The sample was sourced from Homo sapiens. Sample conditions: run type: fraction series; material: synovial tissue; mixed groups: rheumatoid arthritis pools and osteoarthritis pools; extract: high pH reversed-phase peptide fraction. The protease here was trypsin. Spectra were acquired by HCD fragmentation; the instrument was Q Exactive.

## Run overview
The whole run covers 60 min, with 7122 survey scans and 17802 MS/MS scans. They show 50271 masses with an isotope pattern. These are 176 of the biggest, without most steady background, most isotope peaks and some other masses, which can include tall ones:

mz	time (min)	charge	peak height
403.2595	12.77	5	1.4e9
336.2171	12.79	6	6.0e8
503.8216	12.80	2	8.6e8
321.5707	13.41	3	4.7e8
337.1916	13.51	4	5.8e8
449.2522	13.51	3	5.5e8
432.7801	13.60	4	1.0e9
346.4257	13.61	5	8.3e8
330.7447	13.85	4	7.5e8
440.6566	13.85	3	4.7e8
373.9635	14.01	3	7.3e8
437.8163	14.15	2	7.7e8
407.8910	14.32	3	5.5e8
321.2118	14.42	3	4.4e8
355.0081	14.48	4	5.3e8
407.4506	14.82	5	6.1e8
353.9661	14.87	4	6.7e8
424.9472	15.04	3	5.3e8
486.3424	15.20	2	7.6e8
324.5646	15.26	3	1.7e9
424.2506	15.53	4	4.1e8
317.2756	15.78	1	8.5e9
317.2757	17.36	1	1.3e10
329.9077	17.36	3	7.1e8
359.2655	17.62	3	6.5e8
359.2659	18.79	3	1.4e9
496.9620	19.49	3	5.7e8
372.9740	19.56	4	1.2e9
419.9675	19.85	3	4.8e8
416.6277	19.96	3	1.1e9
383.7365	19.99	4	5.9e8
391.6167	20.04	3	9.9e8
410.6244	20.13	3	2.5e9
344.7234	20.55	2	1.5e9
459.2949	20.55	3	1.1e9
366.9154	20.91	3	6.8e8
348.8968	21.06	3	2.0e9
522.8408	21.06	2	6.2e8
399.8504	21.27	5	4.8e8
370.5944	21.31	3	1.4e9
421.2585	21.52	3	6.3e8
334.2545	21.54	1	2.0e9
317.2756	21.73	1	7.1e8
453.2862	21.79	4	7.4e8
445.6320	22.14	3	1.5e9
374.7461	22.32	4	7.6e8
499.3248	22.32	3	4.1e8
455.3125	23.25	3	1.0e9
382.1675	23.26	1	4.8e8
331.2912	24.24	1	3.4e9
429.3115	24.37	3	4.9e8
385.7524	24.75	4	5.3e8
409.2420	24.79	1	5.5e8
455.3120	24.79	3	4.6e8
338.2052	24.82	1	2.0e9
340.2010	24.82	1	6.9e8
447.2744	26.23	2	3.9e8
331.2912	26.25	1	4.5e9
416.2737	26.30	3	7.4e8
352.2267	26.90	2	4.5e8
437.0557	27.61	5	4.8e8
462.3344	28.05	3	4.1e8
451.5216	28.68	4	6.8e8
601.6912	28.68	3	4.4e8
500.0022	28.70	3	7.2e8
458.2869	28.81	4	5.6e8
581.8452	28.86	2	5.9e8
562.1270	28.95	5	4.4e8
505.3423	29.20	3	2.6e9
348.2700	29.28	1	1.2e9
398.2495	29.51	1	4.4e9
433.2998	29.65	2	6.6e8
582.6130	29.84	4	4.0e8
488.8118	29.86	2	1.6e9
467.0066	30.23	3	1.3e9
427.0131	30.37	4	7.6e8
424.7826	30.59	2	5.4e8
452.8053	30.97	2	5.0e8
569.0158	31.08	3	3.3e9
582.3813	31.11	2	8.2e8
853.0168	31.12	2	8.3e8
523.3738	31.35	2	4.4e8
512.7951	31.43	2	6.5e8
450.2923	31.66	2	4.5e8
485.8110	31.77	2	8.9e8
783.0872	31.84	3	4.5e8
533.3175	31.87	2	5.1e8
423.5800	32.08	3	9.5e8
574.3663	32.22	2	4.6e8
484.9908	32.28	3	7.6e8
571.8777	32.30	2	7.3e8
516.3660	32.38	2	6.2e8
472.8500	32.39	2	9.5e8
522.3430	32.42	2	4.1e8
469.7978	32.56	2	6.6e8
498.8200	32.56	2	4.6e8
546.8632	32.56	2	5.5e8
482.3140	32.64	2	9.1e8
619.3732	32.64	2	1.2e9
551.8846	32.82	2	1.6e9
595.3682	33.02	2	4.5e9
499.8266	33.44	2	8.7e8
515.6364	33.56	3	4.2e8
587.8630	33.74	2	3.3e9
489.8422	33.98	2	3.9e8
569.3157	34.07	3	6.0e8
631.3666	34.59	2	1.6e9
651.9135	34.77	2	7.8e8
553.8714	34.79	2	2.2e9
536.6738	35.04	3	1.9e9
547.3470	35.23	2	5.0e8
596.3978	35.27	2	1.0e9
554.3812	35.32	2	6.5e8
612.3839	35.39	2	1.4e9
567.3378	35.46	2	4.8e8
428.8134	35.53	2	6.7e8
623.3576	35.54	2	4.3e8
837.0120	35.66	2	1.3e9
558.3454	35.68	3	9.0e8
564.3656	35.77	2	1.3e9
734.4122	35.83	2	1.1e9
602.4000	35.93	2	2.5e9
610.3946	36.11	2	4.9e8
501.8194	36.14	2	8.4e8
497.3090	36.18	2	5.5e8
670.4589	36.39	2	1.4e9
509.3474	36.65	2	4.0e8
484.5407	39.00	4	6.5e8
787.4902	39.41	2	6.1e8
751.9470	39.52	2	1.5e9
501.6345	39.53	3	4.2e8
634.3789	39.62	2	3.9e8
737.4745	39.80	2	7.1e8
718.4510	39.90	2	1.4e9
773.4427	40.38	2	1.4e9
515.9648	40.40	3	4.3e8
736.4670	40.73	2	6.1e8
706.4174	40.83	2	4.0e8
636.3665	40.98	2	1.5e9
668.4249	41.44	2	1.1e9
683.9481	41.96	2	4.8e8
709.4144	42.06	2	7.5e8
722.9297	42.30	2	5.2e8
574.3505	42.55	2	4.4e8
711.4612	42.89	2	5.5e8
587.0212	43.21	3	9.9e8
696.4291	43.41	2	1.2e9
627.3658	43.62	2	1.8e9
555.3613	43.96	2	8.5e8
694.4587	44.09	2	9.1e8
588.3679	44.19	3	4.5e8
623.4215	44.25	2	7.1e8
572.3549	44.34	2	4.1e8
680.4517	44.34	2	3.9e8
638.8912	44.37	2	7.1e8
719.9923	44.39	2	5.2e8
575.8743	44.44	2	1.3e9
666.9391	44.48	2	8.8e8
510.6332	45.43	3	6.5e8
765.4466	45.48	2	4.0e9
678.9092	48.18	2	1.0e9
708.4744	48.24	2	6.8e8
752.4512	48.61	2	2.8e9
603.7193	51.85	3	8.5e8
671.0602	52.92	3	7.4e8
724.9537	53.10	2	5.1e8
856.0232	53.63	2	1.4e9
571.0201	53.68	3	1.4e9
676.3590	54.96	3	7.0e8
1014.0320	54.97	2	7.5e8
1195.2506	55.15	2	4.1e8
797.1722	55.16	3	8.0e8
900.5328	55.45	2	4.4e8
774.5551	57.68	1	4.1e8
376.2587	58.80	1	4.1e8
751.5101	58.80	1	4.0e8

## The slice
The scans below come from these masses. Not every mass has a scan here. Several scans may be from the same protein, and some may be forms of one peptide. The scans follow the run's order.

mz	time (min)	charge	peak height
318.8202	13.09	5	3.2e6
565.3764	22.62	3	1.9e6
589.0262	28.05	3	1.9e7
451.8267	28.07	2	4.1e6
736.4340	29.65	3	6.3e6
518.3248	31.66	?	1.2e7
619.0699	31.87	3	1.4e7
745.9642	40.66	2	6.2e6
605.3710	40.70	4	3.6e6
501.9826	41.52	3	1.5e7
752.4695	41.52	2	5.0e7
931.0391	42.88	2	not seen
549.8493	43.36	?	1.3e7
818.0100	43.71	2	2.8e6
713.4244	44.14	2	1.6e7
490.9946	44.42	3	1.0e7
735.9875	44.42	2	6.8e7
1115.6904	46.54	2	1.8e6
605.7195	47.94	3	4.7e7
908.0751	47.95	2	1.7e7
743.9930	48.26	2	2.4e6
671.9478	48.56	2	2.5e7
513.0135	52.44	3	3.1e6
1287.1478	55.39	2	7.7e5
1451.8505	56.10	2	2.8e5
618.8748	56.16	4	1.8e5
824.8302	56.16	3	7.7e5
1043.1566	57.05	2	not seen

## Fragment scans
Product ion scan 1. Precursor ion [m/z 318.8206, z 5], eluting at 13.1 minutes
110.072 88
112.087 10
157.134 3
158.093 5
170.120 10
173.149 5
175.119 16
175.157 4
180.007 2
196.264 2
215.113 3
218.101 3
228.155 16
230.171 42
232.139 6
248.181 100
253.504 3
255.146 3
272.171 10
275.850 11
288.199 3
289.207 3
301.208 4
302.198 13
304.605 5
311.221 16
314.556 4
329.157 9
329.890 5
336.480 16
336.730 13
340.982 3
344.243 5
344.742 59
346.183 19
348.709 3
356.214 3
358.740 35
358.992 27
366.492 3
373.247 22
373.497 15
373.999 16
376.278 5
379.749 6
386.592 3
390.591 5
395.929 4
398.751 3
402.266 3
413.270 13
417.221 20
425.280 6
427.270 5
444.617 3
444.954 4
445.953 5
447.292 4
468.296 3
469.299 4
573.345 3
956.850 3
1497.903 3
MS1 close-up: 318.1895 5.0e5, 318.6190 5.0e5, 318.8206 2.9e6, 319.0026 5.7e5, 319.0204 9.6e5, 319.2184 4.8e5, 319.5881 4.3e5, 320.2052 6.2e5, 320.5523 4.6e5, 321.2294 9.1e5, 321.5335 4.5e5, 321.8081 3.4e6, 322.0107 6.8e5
Top candidate: not identified

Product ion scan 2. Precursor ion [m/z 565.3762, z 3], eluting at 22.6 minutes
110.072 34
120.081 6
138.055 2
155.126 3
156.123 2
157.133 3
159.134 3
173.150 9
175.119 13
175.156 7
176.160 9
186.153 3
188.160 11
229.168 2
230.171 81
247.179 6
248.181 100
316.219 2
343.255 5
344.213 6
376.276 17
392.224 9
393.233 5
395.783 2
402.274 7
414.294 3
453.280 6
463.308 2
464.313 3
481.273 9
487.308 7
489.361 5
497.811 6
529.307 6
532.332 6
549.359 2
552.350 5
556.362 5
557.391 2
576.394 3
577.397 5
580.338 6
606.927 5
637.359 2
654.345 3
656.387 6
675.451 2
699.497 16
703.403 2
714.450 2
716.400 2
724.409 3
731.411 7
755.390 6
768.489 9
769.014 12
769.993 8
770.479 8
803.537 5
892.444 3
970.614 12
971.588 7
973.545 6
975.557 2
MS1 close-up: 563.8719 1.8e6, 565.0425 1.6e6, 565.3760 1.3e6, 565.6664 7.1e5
Top candidate: not identified

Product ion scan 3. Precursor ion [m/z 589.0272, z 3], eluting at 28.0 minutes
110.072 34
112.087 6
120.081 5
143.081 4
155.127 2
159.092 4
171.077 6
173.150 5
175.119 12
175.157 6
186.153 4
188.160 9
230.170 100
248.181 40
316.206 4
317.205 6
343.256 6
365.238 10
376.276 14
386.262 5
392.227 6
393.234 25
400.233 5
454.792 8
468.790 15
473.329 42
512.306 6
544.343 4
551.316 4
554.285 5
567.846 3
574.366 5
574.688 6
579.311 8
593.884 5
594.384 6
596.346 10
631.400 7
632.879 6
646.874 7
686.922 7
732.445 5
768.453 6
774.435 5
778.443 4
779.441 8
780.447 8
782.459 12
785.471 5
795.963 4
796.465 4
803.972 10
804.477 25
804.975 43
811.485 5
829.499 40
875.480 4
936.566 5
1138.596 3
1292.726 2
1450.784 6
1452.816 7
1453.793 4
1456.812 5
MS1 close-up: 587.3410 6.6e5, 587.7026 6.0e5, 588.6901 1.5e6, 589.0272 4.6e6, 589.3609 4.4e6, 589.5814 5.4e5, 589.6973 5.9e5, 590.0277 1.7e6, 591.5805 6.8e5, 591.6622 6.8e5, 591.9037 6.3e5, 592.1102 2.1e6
Top candidate: [TMT6plex]-YWK[TMT6plex]PTGTPK[TMT6plex]
Certainty: 99%
Source protein: Monoglyceride lipase (MGLL, Q99685)
Peaks accounted for: tag ion at 230.170 | y2 at 473.329 | y6 at 829.499 | b1 at 393.234 | b3++ at 468.790 | y1 at 376.276 | b6++ at 596.346 | a1 at 365.238 | b2 at 579.311 | b7++ at 646.874 | y8++ at 686.922 | y4 at 631.400 | y7++ 13C at 594.384 | y6-H2O at 811.485 | b3 at 936.566 | y7++ at 593.884 | y3 at 574.366 | y5 at 732.445 | y4++ at 316.206 | a2 at 551.316 | imm W at 159.092 | b5++ at 567.846 | b7 at 1292.726

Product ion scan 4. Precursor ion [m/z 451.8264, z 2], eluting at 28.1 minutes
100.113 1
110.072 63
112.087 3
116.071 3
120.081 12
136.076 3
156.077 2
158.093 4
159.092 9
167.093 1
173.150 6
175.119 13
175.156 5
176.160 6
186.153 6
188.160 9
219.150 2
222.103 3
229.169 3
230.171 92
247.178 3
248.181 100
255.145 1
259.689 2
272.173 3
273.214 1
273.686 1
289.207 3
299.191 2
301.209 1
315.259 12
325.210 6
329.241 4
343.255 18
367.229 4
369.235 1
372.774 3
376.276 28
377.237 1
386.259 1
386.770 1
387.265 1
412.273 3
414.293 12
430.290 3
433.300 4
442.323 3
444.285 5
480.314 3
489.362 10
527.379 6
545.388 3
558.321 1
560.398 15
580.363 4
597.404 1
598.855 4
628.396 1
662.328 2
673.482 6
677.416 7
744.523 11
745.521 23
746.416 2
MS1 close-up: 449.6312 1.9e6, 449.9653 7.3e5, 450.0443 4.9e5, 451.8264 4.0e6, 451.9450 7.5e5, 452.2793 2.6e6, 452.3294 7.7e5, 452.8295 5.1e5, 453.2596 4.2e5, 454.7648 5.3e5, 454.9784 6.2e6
Top candidate: no confident match

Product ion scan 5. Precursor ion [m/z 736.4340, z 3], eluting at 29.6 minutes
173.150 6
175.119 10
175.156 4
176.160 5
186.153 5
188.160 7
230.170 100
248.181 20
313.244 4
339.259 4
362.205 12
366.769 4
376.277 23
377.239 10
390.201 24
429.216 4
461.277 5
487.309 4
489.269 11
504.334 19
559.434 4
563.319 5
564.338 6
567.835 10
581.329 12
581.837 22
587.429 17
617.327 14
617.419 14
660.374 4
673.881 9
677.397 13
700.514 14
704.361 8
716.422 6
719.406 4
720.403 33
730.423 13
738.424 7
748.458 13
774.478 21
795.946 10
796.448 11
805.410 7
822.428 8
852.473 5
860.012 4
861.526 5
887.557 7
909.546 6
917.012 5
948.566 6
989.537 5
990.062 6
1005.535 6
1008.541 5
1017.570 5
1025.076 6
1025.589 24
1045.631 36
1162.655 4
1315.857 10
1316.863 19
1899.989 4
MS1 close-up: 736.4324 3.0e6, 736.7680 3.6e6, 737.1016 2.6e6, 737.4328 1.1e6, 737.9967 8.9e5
Top candidate: [TMT6plex]-C[Carbamidomethyl]VQSTK[TMT6plex]PSLMIQK[TMT6plex]
Certainty: 99%
Source protein: Apolipoprotein B-100 (APOB, P04114)
Peaks accounted for: tag ion at 230.170 | y7 at 1045.631 | b1 at 390.201 | y1 at 376.277 | b6++ at 581.837 | y2 at 504.334 | y3 at 617.419 | b3 at 617.327 | y4 at 748.458 | b9++ at 730.423 | a1 at 362.205 | b10++ 13C at 796.448 | b2 at 489.269 | b10++ at 795.946 | b8++ at 673.881 | b4 at 704.361 | b5 at 805.410 | y12++ at 909.546 | y6 at 948.566 | a2 at 461.277 | b11++ at 852.473 | b6 at 1162.655 | y11++ at 860.012 | internal PSLM at 429.216 | y2-NH3 at 487.309

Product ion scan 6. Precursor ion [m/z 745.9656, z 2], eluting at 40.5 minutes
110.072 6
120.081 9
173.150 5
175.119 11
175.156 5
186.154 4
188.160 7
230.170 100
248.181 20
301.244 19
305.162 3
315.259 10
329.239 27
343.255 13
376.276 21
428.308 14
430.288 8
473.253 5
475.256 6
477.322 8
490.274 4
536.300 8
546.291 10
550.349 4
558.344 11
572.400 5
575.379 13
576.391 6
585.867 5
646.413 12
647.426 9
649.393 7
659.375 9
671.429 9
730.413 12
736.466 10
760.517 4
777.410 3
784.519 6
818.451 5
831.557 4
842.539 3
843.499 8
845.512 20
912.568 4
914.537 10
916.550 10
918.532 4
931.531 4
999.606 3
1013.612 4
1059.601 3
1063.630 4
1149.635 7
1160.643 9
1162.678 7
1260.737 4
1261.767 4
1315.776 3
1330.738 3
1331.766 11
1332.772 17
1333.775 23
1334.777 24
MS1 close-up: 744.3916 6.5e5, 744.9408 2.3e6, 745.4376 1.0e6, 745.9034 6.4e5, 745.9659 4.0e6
Top candidate: [TMT6plex]-VVFAPVIC[Carbamidomethyl]K[TMT6plex]
Certainty: 95%
Source protein: Latent-transforming growth factor beta-binding protein 3 (LTBP3, Q9NS15)
Peaks accounted for: tag ion at 230.170 | b1 at 329.239 | y1 at 376.276 | y5 at 845.512 | a1 at 301.244 | b2 at 428.308 | b3 at 575.379 | b4 at 646.413 | y6 at 916.550 | imm F at 120.081 | y8 at 1162.678 | y3 at 649.393 | y7 at 1063.630 | b6 at 842.539
Likely interfering peptide: [TMT6plex]-GGMALALAVTK[TMT6plex], charge 2, m/z 745.46; its peaks: b3 at 475.256 | y2 at 477.322 | b4 at 546.291 | y3 at 576.391 | y4 at 647.426 | b5 at 659.375 | b6 at 730.413 | y5 at 760.517 | y6 at 831.557 | b7 at 843.499 | b8 at 914.537

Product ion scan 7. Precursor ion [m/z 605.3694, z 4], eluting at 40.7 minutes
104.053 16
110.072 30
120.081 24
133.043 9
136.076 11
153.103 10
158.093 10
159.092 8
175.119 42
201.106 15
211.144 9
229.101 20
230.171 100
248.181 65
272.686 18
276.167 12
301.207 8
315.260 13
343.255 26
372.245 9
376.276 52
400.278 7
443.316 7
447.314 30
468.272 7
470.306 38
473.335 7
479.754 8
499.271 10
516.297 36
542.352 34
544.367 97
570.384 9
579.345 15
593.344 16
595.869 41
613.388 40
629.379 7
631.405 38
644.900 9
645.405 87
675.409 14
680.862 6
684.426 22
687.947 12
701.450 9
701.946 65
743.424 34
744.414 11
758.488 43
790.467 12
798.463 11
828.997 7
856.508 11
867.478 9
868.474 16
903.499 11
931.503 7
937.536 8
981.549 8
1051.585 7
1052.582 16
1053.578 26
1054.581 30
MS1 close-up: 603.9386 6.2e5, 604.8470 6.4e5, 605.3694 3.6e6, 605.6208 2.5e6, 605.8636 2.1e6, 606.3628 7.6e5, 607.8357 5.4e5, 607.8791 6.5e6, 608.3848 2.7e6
Top candidate: [TMT6plex]-GPTPK[TMT6plex]PPGVILPMMPAK[TMT6plex]
Certainty: 99%
Source protein: SH3 and PX domain-containing protein 2B (SH3PXD2B, A1X283)
Peaks accounted for: tag ion at 230.171 | y3 at 544.367 | b9++ at 645.405 | b10++ at 701.946 | y1 at 376.276 | b11++ at 758.488 | b8++ at 595.869 | b5++ at 470.306 | y2 at 447.314 | y3++ at 272.686 | imm M at 104.053 | y4 at 675.409 | y6 at 903.499

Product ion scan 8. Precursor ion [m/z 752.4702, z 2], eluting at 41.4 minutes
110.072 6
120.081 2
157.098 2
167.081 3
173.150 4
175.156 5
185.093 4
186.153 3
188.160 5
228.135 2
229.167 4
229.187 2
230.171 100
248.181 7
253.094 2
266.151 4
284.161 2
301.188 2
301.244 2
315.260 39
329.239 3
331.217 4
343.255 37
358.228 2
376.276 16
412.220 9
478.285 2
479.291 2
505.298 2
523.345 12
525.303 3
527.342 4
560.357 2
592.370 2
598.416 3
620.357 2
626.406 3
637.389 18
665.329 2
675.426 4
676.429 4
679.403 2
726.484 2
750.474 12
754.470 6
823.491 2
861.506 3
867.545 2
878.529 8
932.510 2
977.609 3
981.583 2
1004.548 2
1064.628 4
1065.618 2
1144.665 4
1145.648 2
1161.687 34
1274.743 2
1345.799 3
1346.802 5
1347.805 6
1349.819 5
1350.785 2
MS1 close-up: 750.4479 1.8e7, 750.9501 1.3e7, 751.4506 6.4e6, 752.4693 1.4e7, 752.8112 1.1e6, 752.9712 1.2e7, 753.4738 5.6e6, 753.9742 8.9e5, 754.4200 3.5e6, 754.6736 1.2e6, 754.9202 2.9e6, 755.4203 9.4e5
Top candidate: [TMT6plex]-IPSVQINFK[TMT6plex]
Certainty: 99%
Source protein: Apolipoprotein B-100 (APOB, P04114)
Peaks accounted for: tag ion at 230.171 | a1 at 315.260 | b1 at 343.255 | y8 at 1161.687 | y3 at 637.389 | y1 at 376.276 | y4 at 750.474 | y2 at 523.345 | internal PSVQ at 412.220 | y5 at 878.529 | b5 at 754.470 | y7 at 1064.628 | internal PS at 185.093 | y8-NH3 at 1144.665 | internal PSV-H2O at 266.151 | b3 at 527.342 | b4 at 626.406 | internal PSVQI at 525.303 | y5-NH3 at 861.506 | internal PS-H2O at 167.081 | a4 at 598.416 | y6 at 977.609 | internal PSV at 284.161 | internal VQ at 228.135 | b7 at 981.583 | imm F at 120.081 | b6 at 867.545 | y3-NH3 at 620.357 | internal PS-CO at 157.098

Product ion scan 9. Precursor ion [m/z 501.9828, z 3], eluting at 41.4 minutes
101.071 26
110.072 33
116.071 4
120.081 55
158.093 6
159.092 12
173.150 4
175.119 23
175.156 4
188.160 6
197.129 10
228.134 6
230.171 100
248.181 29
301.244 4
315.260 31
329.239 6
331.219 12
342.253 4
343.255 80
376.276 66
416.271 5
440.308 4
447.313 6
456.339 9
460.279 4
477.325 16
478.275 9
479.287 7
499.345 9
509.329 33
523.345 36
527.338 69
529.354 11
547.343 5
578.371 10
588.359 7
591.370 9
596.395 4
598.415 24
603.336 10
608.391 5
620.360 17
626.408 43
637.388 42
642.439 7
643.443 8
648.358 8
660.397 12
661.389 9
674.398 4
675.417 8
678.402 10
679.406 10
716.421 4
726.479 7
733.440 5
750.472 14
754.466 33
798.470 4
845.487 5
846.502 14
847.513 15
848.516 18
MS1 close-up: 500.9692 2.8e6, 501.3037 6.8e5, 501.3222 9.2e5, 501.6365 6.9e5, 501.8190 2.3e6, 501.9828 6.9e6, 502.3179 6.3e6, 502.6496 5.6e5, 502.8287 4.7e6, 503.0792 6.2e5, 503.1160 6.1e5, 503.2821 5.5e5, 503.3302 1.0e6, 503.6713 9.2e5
The same neutral mass as scan 8, at another charge and at about the same time. Shared peaks include that scan's b1, b3, b4, b5, y1, y2, y3 and y4.
Top candidate: [TMT6plex]-IPSVQINFK[TMT6plex]
Certainty: 99%
Source protein: Apolipoprotein B-100 (APOB, P04114)
Peaks accounted for: tag ion at 230.171 | b1 at 343.255 | b3 at 527.338 | y1 at 376.276 | imm F at 120.081 | b4 at 626.408 | y3 at 637.388 | y2 at 523.345 | b5 at 754.466 | b3-H2O at 509.329 | a1 at 315.260 | imm Q at 101.071 | a4 at 598.415 | y3-NH3 at 620.360 | y4 at 750.472 | a3 at 499.345 | internal VQ at 228.134 | y4-NH3 at 733.440 | b2 at 440.308

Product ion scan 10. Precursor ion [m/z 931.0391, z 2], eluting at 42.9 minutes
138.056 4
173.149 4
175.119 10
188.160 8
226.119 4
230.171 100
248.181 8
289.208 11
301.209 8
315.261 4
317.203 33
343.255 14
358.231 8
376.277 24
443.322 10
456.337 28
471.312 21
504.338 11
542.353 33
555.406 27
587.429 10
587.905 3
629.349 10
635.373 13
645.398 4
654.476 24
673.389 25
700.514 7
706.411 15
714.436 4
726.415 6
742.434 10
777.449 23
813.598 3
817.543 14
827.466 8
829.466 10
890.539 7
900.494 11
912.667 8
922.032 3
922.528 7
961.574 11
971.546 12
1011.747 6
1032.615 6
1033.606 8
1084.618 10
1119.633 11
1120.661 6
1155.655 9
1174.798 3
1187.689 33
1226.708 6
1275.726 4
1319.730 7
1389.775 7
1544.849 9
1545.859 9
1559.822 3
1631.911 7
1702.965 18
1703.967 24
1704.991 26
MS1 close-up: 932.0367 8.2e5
Top candidate: [TMT6plex]-SPQSLSAAIAAMQK[TMT6plex]
Certainty: 99%
Source protein: Matrix metalloproteinase-14 (MMP14, P50281)
Peaks accounted for: tag ion at 230.171 | b1 at 317.203 | y1 at 376.277 | y5 at 777.449 | y4 at 706.411 | y3 at 635.373 | b8 at 971.546 | y2 at 504.338 | b7 at 900.494 | a1 at 289.208 | y9 at 1119.633 | y7 at 961.574 | b5 at 742.434 | b9 at 1084.618 | b6 at 829.466 | b4 at 629.349 | y13 13C at 1545.859 | b10 at 1155.655 | y13 at 1544.849 | y11 at 1319.730 | y6 at 890.539 | prec-NH3++ at 922.528 | y8 at 1032.615 | b11 at 1226.708 | a5 at 714.436 | prec-H2O++ at 922.032

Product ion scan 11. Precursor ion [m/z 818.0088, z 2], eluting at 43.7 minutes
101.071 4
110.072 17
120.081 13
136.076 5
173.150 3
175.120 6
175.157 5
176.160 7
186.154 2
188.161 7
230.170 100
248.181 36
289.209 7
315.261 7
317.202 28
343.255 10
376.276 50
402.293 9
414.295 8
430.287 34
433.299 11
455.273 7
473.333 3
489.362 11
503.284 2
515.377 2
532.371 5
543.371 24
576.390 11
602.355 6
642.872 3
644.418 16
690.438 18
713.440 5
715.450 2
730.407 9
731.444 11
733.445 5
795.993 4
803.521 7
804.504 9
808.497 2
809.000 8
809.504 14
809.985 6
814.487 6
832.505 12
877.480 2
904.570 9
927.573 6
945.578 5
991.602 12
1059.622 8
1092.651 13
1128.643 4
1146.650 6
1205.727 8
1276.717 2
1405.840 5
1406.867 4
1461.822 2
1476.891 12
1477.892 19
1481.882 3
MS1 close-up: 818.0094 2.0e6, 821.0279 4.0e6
Top candidate: [TMT6plex]-SLLTSTINSIK[TMT6plex]
Certainty: 99%
Source protein: Unconventional myosin-Va (MYO5A, Q9Y4I1)
Peaks accounted for: tag ion at 230.170 | y1 at 376.276 | b2 at 430.287 | b1 at 317.202 | b3 at 543.371 | y4 at 690.438 | b4 at 644.418 | prec-NH3++ at 809.504 | y8 at 1092.651 | y7 at 991.602 | b6 at 832.505 | b5 at 731.444 | y2 at 489.362 | y3 at 576.390 | a2 at 402.293 | a6 at 804.504 | y6 at 904.570 | prec-H2O++ at 809.000 | y9 at 1205.727 | b8 at 1059.622 | a1 at 289.209 | y5 at 803.521 | b7-H2O at 927.573 | b9 at 1146.650 | b6-H2O at 814.487 | b5-H2O at 713.440 | b7 at 945.578 | b9-H2O at 1128.643 | a3 at 515.377

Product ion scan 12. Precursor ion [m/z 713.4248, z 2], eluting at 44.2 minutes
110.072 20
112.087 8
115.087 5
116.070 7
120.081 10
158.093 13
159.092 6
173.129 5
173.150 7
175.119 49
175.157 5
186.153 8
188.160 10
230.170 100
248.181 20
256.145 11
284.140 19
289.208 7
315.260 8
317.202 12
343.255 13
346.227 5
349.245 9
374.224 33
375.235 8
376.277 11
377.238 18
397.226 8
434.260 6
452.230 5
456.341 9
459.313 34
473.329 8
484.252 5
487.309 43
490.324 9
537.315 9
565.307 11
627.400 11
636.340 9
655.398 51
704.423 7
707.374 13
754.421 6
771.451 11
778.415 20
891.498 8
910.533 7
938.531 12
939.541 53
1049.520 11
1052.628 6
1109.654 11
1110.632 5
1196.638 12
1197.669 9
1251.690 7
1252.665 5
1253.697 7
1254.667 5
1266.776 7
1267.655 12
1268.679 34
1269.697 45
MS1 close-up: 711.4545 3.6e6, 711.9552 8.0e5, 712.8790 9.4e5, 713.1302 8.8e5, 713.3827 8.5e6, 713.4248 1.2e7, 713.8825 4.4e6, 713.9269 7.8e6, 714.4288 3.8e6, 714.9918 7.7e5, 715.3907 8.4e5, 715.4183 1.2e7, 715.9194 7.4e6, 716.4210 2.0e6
Top candidate: [TMT6plex]-SGLPAPWISLR
Certainty: 99%
Source protein: IgG receptor FcRn large subunit p51 (FCGRT, P55899)
Peaks accounted for: tag ion at 230.170 | y8 at 939.541 | b5 at 655.398 | y1 at 175.119 | b3 at 487.309 | a3 at 459.313 | b2 at 374.224 | y1-NH3 at 158.093 | b7 at 938.531 | b1 at 317.202 | a5 at 627.400 | y6 at 771.451 | y10 at 1109.654 | imm R-NH3 at 112.087 | internal PWI at 397.226 | y3 at 375.235 | a1 at 289.208 | a7 at 910.533 | prec-H2O++ at 704.423 | y9 at 1052.628 | y6-NH3 at 754.421 | imm W at 159.092 | internal PAPW at 452.230 | internal PWIS at 484.252 | a2 at 346.227
Likely interfering peptide: [TMT6plex]-FGMAAALAGTMR, charge 2, m/z 713.38; its peaks: b2 at 434.260 | b4 at 636.340 | b5 at 707.374 | b6 at 778.415 | b7 at 891.498 | y11 at 1049.520

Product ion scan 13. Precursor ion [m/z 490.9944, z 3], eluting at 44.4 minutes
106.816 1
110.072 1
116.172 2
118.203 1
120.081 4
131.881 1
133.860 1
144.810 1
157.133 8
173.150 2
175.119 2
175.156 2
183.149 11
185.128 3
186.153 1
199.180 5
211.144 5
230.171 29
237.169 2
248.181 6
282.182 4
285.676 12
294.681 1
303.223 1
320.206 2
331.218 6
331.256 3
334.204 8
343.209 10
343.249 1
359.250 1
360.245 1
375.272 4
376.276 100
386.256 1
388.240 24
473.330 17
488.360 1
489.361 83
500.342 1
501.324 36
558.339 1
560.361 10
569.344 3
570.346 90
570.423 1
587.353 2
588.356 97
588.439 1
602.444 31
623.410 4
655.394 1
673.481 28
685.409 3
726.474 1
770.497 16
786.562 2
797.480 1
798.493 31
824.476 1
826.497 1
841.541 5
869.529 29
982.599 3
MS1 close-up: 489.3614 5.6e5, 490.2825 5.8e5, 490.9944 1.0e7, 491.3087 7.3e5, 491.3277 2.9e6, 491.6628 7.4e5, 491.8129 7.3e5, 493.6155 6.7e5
Top candidate: [TMT6plex]-TGISPLALIK[TMT6plex]
Certainty: 99%
Source protein: Apolipoprotein B-100 (APOB, P04114)
Peaks accounted for: y1 at 376.276 | b4 at 588.356 | b4-H2O at 570.346 | y2 at 489.361 | b3 at 501.324 | y3 at 602.444 | b6 at 798.493 | b7 at 869.529 | tag ion at 230.171 | y4 at 673.481 | b2 at 388.240 | a3 at 473.330 | a6 at 770.497 | internal PL-CO at 183.149 | a4 at 560.361 | internal LA-CO at 157.133 | b1 at 331.218 | a7 at 841.541 | internal PL at 211.144 | internal PLA at 282.182 | b5 at 685.409 | internal LA at 185.128 | y5 at 786.562 | a1 at 303.223 | a2 at 360.245 | y1-NH3 at 359.250

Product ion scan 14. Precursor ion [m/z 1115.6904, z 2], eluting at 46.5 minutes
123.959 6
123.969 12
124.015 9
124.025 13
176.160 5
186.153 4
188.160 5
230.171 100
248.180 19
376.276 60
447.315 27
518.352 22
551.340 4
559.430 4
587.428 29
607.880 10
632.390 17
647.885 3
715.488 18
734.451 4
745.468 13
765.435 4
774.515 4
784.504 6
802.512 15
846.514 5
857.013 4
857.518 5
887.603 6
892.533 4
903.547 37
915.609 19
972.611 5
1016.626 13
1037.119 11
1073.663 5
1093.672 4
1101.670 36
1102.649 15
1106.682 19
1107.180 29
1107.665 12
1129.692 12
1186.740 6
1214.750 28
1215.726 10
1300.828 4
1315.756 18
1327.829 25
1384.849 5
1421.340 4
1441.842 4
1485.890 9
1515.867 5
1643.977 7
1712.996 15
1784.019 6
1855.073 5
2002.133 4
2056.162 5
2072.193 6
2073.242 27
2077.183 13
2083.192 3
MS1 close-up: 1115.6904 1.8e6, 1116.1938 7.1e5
Top candidate: [TMT6plex]-K[TMT6plex]QSLGELIGTLNAAK[TMT6plex]
Certainty: 99%
Source protein: Triosephosphate isomerase (TPI1, P60174)
Peaks accounted for: tag ion at 230.171 | y1 at 376.276 | y7 at 903.547 | b6 at 1101.670 | prec-NH3++ at 1107.180 | b1 at 587.428 | b7 at 1214.750 | y2 at 447.315 | b8 at 1327.829 | y3 at 518.352 | prec-H2O++ at 1106.682 | b4 at 915.609 | y11 at 1315.756 | b2 at 715.488 | y4 at 632.390 | b3 at 802.512 | y8 at 1016.626 | y5 at 745.468 | y9 at 1129.692 | b7++ at 607.880 | b10 at 1485.890 | y14 at 1643.977 | a4 at 887.603 | b3-H2O at 784.504 | b5 at 972.611 | b12++ 13C at 857.518 | b14 at 1855.073 | b9 at 1384.849 | a6 at 1073.663 | y6 at 846.514 | y13 at 1515.867 | b10-H2O++ at 734.451 | a1 at 559.430 | a3 at 774.515 | b13++ at 892.533 | b12++ at 857.013

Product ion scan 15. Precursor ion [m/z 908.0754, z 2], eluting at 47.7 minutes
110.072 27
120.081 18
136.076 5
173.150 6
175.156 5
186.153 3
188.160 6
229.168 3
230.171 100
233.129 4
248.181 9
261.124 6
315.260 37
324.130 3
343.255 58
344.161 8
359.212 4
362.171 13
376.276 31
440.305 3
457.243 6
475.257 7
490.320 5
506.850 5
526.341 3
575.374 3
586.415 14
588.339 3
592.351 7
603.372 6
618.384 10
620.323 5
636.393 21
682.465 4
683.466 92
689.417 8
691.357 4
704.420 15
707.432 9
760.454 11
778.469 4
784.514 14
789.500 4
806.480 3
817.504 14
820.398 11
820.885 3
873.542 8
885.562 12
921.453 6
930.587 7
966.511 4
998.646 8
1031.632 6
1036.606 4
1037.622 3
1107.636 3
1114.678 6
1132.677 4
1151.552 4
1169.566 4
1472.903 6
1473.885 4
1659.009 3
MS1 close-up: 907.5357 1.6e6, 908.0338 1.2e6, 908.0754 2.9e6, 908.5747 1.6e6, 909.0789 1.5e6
Top candidate: [TMT6plex]-LPYTIITTPPLK[TMT6plex]
Certainty: 99%
Source protein: Apolipoprotein B-100 (APOB, P04114)
Peaks accounted for: tag ion at 230.171 | y4 at 683.466 | b1 at 343.255 | a1 at 315.260 | y1 at 376.276 | b4 at 704.420 | y3 at 586.415 | b5 at 817.504 | y5 at 784.514 | internal PYT at 362.171 | y6 at 885.562 | internal PYT-H2O at 344.161 | y7 at 998.646 | b6 at 930.587 | internal PYTI at 475.257 | b7 at 1031.632 | internal PY at 261.124 | y11 at 1472.903 | b8-H2O at 1114.678 | b3 at 603.372 | imm Y at 136.076 | internal PY-CO at 233.129 | b8 at 1132.677 | internal PYTII at 588.339 | a3 at 575.374 | b2 at 440.305
Likely interfering peptide: [TMT6plex]-EFNAETFTFHADIC[Carbamidomethyl]TLSEK[TMT6plex], charge 3, m/z 906.79; its peaks: y3 at 592.351 | b3 at 620.323 | y5 at 806.480 | b6 at 921.453 | y6 at 966.511 | b8 at 1169.566

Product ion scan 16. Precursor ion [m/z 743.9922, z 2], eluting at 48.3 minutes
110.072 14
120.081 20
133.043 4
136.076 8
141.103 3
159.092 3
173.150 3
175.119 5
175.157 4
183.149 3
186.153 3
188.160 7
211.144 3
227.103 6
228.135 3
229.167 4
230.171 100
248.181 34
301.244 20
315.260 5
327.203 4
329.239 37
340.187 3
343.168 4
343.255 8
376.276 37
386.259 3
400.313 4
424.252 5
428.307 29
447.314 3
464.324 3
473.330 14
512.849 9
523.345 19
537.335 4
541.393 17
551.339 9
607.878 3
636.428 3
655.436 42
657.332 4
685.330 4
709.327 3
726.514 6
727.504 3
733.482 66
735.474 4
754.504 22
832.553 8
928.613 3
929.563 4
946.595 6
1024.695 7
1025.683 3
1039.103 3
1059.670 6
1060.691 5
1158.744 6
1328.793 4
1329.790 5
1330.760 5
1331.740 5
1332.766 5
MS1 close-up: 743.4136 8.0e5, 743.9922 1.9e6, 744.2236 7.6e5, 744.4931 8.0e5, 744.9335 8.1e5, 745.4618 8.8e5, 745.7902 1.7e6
Top candidate: [TMT6plex]-VVINVPIFK[TMT6plex]
Certainty: 99%
Source protein: Glutamate--cysteine ligase catalytic subunit (GCLC, P48506)
Peaks accounted for: tag ion at 230.171 | y4 at 733.482 | b4 at 655.436 | b1 at 329.239 | y1 at 376.276 | b2 at 428.307 | b5 at 754.504 | a1 at 301.244 | imm F at 120.081 | y2 at 523.345 | b3 at 541.393 | y5 at 832.553 | a5 at 726.514 | y6 at 946.595 | y7 at 1059.670 | y8 at 1158.744 | internal VIN at 327.203 | a2 at 400.313 | prec-NH3++ at 735.474 | y6-NH3 at 929.563 | internal PI at 211.144 | y3 at 636.428 | internal PI-CO at 183.149 | internal IN at 228.135

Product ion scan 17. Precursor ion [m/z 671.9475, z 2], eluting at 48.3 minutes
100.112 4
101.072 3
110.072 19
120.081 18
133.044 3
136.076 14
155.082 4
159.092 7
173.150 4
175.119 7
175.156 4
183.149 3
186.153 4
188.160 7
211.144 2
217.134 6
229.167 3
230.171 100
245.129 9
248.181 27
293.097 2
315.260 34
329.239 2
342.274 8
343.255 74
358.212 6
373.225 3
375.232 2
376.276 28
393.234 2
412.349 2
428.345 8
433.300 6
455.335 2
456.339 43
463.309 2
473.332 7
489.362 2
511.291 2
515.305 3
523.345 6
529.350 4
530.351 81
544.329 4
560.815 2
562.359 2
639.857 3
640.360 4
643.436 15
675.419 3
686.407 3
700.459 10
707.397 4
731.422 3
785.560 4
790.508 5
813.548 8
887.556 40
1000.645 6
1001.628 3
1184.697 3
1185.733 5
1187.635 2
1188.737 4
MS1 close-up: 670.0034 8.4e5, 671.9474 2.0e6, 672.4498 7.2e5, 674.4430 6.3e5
Top candidate: [TMT6plex]-IIPFLPGK[TMT6plex]
Certainty: 99%
Source protein: SH3 and PX domain-containing protein 2B (SH3PXD2B, A1X283) (or a close relative)
Peaks accounted for: tag ion at 230.171 | y3 at 530.351 | b1 at 343.255 | b2 at 456.339 | y6 at 887.556 | a1 at 315.260 | y1 at 376.276 | imm F at 120.081 | y4 at 643.436 | b4 at 700.459 | internal PF at 245.129 | a2 at 428.345 | b5 at 813.548 | internal IPF at 358.212 | internal PF-CO at 217.134 | y7 at 1000.645 | y2 at 433.300 | y5 at 790.508 | internal PG at 155.082 | internal IP-CO at 183.149 | internal IP at 211.144

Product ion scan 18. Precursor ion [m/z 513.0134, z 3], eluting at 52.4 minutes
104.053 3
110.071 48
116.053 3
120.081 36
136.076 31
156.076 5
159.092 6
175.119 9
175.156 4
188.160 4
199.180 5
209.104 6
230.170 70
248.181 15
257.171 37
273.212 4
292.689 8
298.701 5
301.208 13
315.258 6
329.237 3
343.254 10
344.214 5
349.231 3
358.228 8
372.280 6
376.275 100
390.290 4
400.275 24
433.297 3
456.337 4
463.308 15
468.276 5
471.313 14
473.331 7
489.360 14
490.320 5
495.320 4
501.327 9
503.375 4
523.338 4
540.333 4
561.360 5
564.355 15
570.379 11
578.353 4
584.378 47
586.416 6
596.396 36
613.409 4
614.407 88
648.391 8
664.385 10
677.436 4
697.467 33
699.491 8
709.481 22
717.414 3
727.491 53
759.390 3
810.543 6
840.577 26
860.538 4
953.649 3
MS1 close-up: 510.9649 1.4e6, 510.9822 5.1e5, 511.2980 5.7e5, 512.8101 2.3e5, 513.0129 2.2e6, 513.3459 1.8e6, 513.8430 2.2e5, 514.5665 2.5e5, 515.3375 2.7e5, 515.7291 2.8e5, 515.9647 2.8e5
Top candidate: [TMT6plex]-AVLTILLAHK[TMT6plex]
Certainty: 99%
Source protein: Zinc finger C3HC-type protein 1 (ZC3HC1, Q86WB0)
Peaks accounted for: y1 at 376.275 | b4 at 614.407 | tag ion at 230.170 | b5 at 727.491 | imm H at 110.071 | y2++ at 257.171 | b4-H2O at 596.396 | b6 at 840.577 | b2 at 400.275 | b5-H2O at 709.481 | b1 at 301.208 | y3++ at 292.689 | a5 at 699.491 | y5 at 810.543 | a4 at 586.416 | internal AH at 209.104 | a2 at 372.280 | a1 at 273.212 | y2-H2O at 495.320 | y4++ at 349.231

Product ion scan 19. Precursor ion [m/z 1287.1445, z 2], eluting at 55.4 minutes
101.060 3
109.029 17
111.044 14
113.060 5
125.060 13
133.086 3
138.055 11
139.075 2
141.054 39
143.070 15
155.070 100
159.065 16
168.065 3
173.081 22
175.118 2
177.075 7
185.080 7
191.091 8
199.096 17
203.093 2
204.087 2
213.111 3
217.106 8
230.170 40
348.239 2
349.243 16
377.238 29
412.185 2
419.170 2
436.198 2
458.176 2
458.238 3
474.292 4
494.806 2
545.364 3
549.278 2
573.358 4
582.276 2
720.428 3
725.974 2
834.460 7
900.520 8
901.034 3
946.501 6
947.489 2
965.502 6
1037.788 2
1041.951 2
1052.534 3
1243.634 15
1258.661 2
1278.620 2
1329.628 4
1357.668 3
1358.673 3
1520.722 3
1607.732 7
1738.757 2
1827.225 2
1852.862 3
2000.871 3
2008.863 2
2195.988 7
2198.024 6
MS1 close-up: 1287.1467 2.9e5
Top candidate: [TMT6plex]-FPVFNMSYNPAENAVLLC[Carbamidomethyl]TR with an M+1 precursor
Certainty: 99%
Source protein: Coatomer subunit alpha (COPA, P53621)
Peaks accounted for: tag ion at 230.170 | b1 at 377.238 | a1 at 349.243 | y11 at 1243.634 | b5 at 834.460 | b6 at 965.502 | y8 at 946.501 | b2 at 474.292 | b9 at 1329.628 | b3 at 573.358 | b4 at 720.428 | b7 at 1052.534 | a3 at 545.364 | internal PVFN at 458.238 | y13 at 1520.722 | y16 at 1852.862 | y12 13C at 1358.673 | y12 at 1357.668 | y4 at 549.278 | y3-NH3 at 419.170 | y1 at 175.118 | b6-H2O at 947.489 | y3 at 436.198

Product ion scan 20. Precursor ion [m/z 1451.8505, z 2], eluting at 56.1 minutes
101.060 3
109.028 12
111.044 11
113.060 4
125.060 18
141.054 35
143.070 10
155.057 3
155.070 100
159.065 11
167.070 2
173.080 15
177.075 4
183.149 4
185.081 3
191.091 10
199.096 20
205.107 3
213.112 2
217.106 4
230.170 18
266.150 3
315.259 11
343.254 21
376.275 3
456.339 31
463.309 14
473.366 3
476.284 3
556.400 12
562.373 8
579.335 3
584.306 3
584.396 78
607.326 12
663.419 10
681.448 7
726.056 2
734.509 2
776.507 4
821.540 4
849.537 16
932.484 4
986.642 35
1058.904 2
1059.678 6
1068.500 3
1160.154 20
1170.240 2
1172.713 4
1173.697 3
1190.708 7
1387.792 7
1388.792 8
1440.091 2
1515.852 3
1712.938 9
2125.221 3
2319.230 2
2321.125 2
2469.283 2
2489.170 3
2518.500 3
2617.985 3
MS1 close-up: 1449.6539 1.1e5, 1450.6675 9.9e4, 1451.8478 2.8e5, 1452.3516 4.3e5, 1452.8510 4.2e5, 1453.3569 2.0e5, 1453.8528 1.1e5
Top candidate: [TMT6plex]-LLQPPAPIMPLDTNWPLLTVSK[TMT6plex]
Certainty: 99%
Source protein: Coatomer subunit alpha (COPA, P53621)
Peaks accounted for: b3 at 584.396 | y7 at 986.642 | b2 at 456.339 | b1 at 343.254 | y19++ at 1160.154 | tag ion at 230.170 | b6 at 849.537 | y2 at 463.309 | a3 at 556.400 | internal PPAPIM at 607.326 | a1 at 315.259 | y4 at 663.419 | b14-H2O at 1712.938 | y10 13C at 1388.792 | y3 at 562.373 | b9 at 1190.708 | b4 at 681.448 | y10 at 1387.792 | b8 at 1059.678 | y5 at 776.507 | y8 at 1172.713 | a6 at 821.540 | internal PPA at 266.150 | y1 at 376.275 | internal PPAPI at 476.284 | b9-NH3 at 1173.697 | b12 at 1515.852 | y17 at 2125.221

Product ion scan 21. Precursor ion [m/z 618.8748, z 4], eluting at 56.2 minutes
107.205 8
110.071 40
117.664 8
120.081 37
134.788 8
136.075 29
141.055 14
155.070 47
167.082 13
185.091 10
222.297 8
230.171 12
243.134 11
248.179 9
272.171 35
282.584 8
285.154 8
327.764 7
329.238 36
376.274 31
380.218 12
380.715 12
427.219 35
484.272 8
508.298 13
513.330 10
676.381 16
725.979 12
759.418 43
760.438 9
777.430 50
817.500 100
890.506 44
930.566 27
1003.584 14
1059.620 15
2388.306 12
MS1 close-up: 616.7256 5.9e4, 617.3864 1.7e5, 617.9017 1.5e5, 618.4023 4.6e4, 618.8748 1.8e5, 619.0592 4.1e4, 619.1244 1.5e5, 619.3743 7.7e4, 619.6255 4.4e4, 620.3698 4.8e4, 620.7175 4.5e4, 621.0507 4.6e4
Top candidate: [TMT6plex]-VPSYTLILPSLELPVLHVPR
Certainty: 99%
Source protein: Apolipoprotein B-100 (APOB, P04114)
Peaks accounted for: y7 at 817.500 | b5 at 777.430 | b6 at 890.506 | b5-H2O at 759.418 | imm H at 110.071 | b1 at 329.238 | internal PSLE at 427.219 | y2 at 272.171 | imm Y at 136.075 | y8 at 930.566 | b4 at 676.381 | y9 at 1059.620 | b7 at 1003.584 | internal PS-H2O at 167.082 | y4 at 508.298 | tag ion at 230.171 | internal LE at 243.134 | b3 at 513.330 | internal PS at 185.091

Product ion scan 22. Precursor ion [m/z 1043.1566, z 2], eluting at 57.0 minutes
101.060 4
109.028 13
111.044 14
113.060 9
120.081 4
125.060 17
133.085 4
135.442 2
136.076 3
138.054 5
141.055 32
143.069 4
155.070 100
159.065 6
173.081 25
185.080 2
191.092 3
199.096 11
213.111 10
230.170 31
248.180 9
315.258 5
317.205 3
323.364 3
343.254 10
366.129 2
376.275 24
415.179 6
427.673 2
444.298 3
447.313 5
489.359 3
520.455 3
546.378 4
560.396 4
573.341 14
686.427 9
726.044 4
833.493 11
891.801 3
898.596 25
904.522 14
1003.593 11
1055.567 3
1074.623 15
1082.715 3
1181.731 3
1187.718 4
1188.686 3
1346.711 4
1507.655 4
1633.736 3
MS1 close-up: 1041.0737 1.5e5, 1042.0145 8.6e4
Top candidate: [TMT6plex]-ITELFAVALPQLLAK[TMT6plex]
Certainty: 99%
Source protein: Cohesin subunit SA-2 (STAG2, Q8N3U4)
Peaks accounted for: tag ion at 230.170 | y6 at 898.596 | y1 at 376.275 | b8 at 1074.623 | b3 at 573.341 | b6 at 904.522 | b7 at 1003.593 | b5 at 833.493 | b1 at 343.254 | b4 at 686.427 | y2 at 447.313 | a1 at 315.258 | y3 at 560.396 | b9 at 1187.718 | imm F at 120.081 | y8 at 1082.715 | b2 at 444.298

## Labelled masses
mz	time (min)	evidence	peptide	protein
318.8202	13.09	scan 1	unknown	-
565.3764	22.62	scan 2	unknown	-
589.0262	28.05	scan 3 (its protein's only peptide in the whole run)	[TMT6plex]-YWK[TMT6plex]PTGTPK[TMT6plex]	MGLL (rests on one peptide)
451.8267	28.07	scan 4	unknown	-
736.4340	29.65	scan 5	[TMT6plex]-C[Carbamidomethyl]VQSTK[TMT6plex]PSLMIQK[TMT6plex]	APOB
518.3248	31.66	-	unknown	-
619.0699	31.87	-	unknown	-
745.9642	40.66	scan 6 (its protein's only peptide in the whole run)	[TMT6plex]-VVFAPVIC[Carbamidomethyl]K[TMT6plex]	LTBP3 (rests on one peptide)
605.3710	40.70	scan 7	[TMT6plex]-GPTPK[TMT6plex]PPGVILPMMPAK[TMT6plex]	SH3PXD2B
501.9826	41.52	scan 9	[TMT6plex]-IPSVQINFK[TMT6plex]	APOB
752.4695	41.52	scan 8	[TMT6plex]-IPSVQINFK[TMT6plex]	APOB
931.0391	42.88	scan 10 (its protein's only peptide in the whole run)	[TMT6plex]-SPQSLSAAIAAMQK[TMT6plex]	MMP14 (rests on one peptide)
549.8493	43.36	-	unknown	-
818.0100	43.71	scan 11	[TMT6plex]-SLLTSTINSIK[TMT6plex]	MYO5A
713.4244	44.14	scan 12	[TMT6plex]-SGLPAPWISLR	FCGRT
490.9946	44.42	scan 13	[TMT6plex]-TGISPLALIK[TMT6plex]	APOB
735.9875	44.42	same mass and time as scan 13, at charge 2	[TMT6plex]-TGISPLALIK[TMT6plex]	APOB
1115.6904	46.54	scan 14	[TMT6plex]-K[TMT6plex]QSLGELIGTLNAAK[TMT6plex]	TPI1
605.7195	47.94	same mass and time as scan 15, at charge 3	[TMT6plex]-LPYTIITTPPLK[TMT6plex]	APOB
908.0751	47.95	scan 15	[TMT6plex]-LPYTIITTPPLK[TMT6plex]	APOB
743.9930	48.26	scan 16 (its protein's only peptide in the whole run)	[TMT6plex]-VVINVPIFK[TMT6plex]	GCLC (rests on one peptide)
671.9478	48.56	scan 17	[TMT6plex]-IIPFLPGK[TMT6plex]	SH3PXD2B (or a close relative)
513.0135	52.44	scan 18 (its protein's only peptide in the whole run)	[TMT6plex]-AVLTILLAHK[TMT6plex]	ZC3HC1 (rests on one peptide)
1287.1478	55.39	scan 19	[TMT6plex]-FPVFNMSYNPAENAVLLC[Carbamidomethyl]TR with an M+1 precursor	COPA
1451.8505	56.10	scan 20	[TMT6plex]-LLQPPAPIMPLDTNWPLLTVSK[TMT6plex]	COPA
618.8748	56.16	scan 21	[TMT6plex]-VPSYTLILPSLELPVLHVPR	APOB
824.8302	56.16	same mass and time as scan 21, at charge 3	[TMT6plex]-VPSYTLILPSLELPVLHVPR	APOB
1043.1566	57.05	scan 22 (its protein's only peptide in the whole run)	[TMT6plex]-ITELFAVALPQLLAK[TMT6plex]	STAG2 (rests on one peptide)

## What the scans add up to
- Scans 5, 8, 9, 13, 15 and 21: 5 peptides of Apolipoprotein B-100 (APOB, P04114). These scans cover residues 220-229, 513-525, 2626-2634, 3137-3148 and 3292-3311 of its 4563 residues.
- Scans 7 and 17: 2 peptides of SH3 and PX domain-containing protein 2B (SH3PXD2B, A1X283). These scans cover residues 72-79 and 551-567 of its 911 residues. 1 of the peptides could also come from a close relative.
- Scans 19 and 20: 2 peptides of Coatomer subunit alpha (COPA, P53621). These scans cover residues 363-382 and 794-815 of its 1224 residues.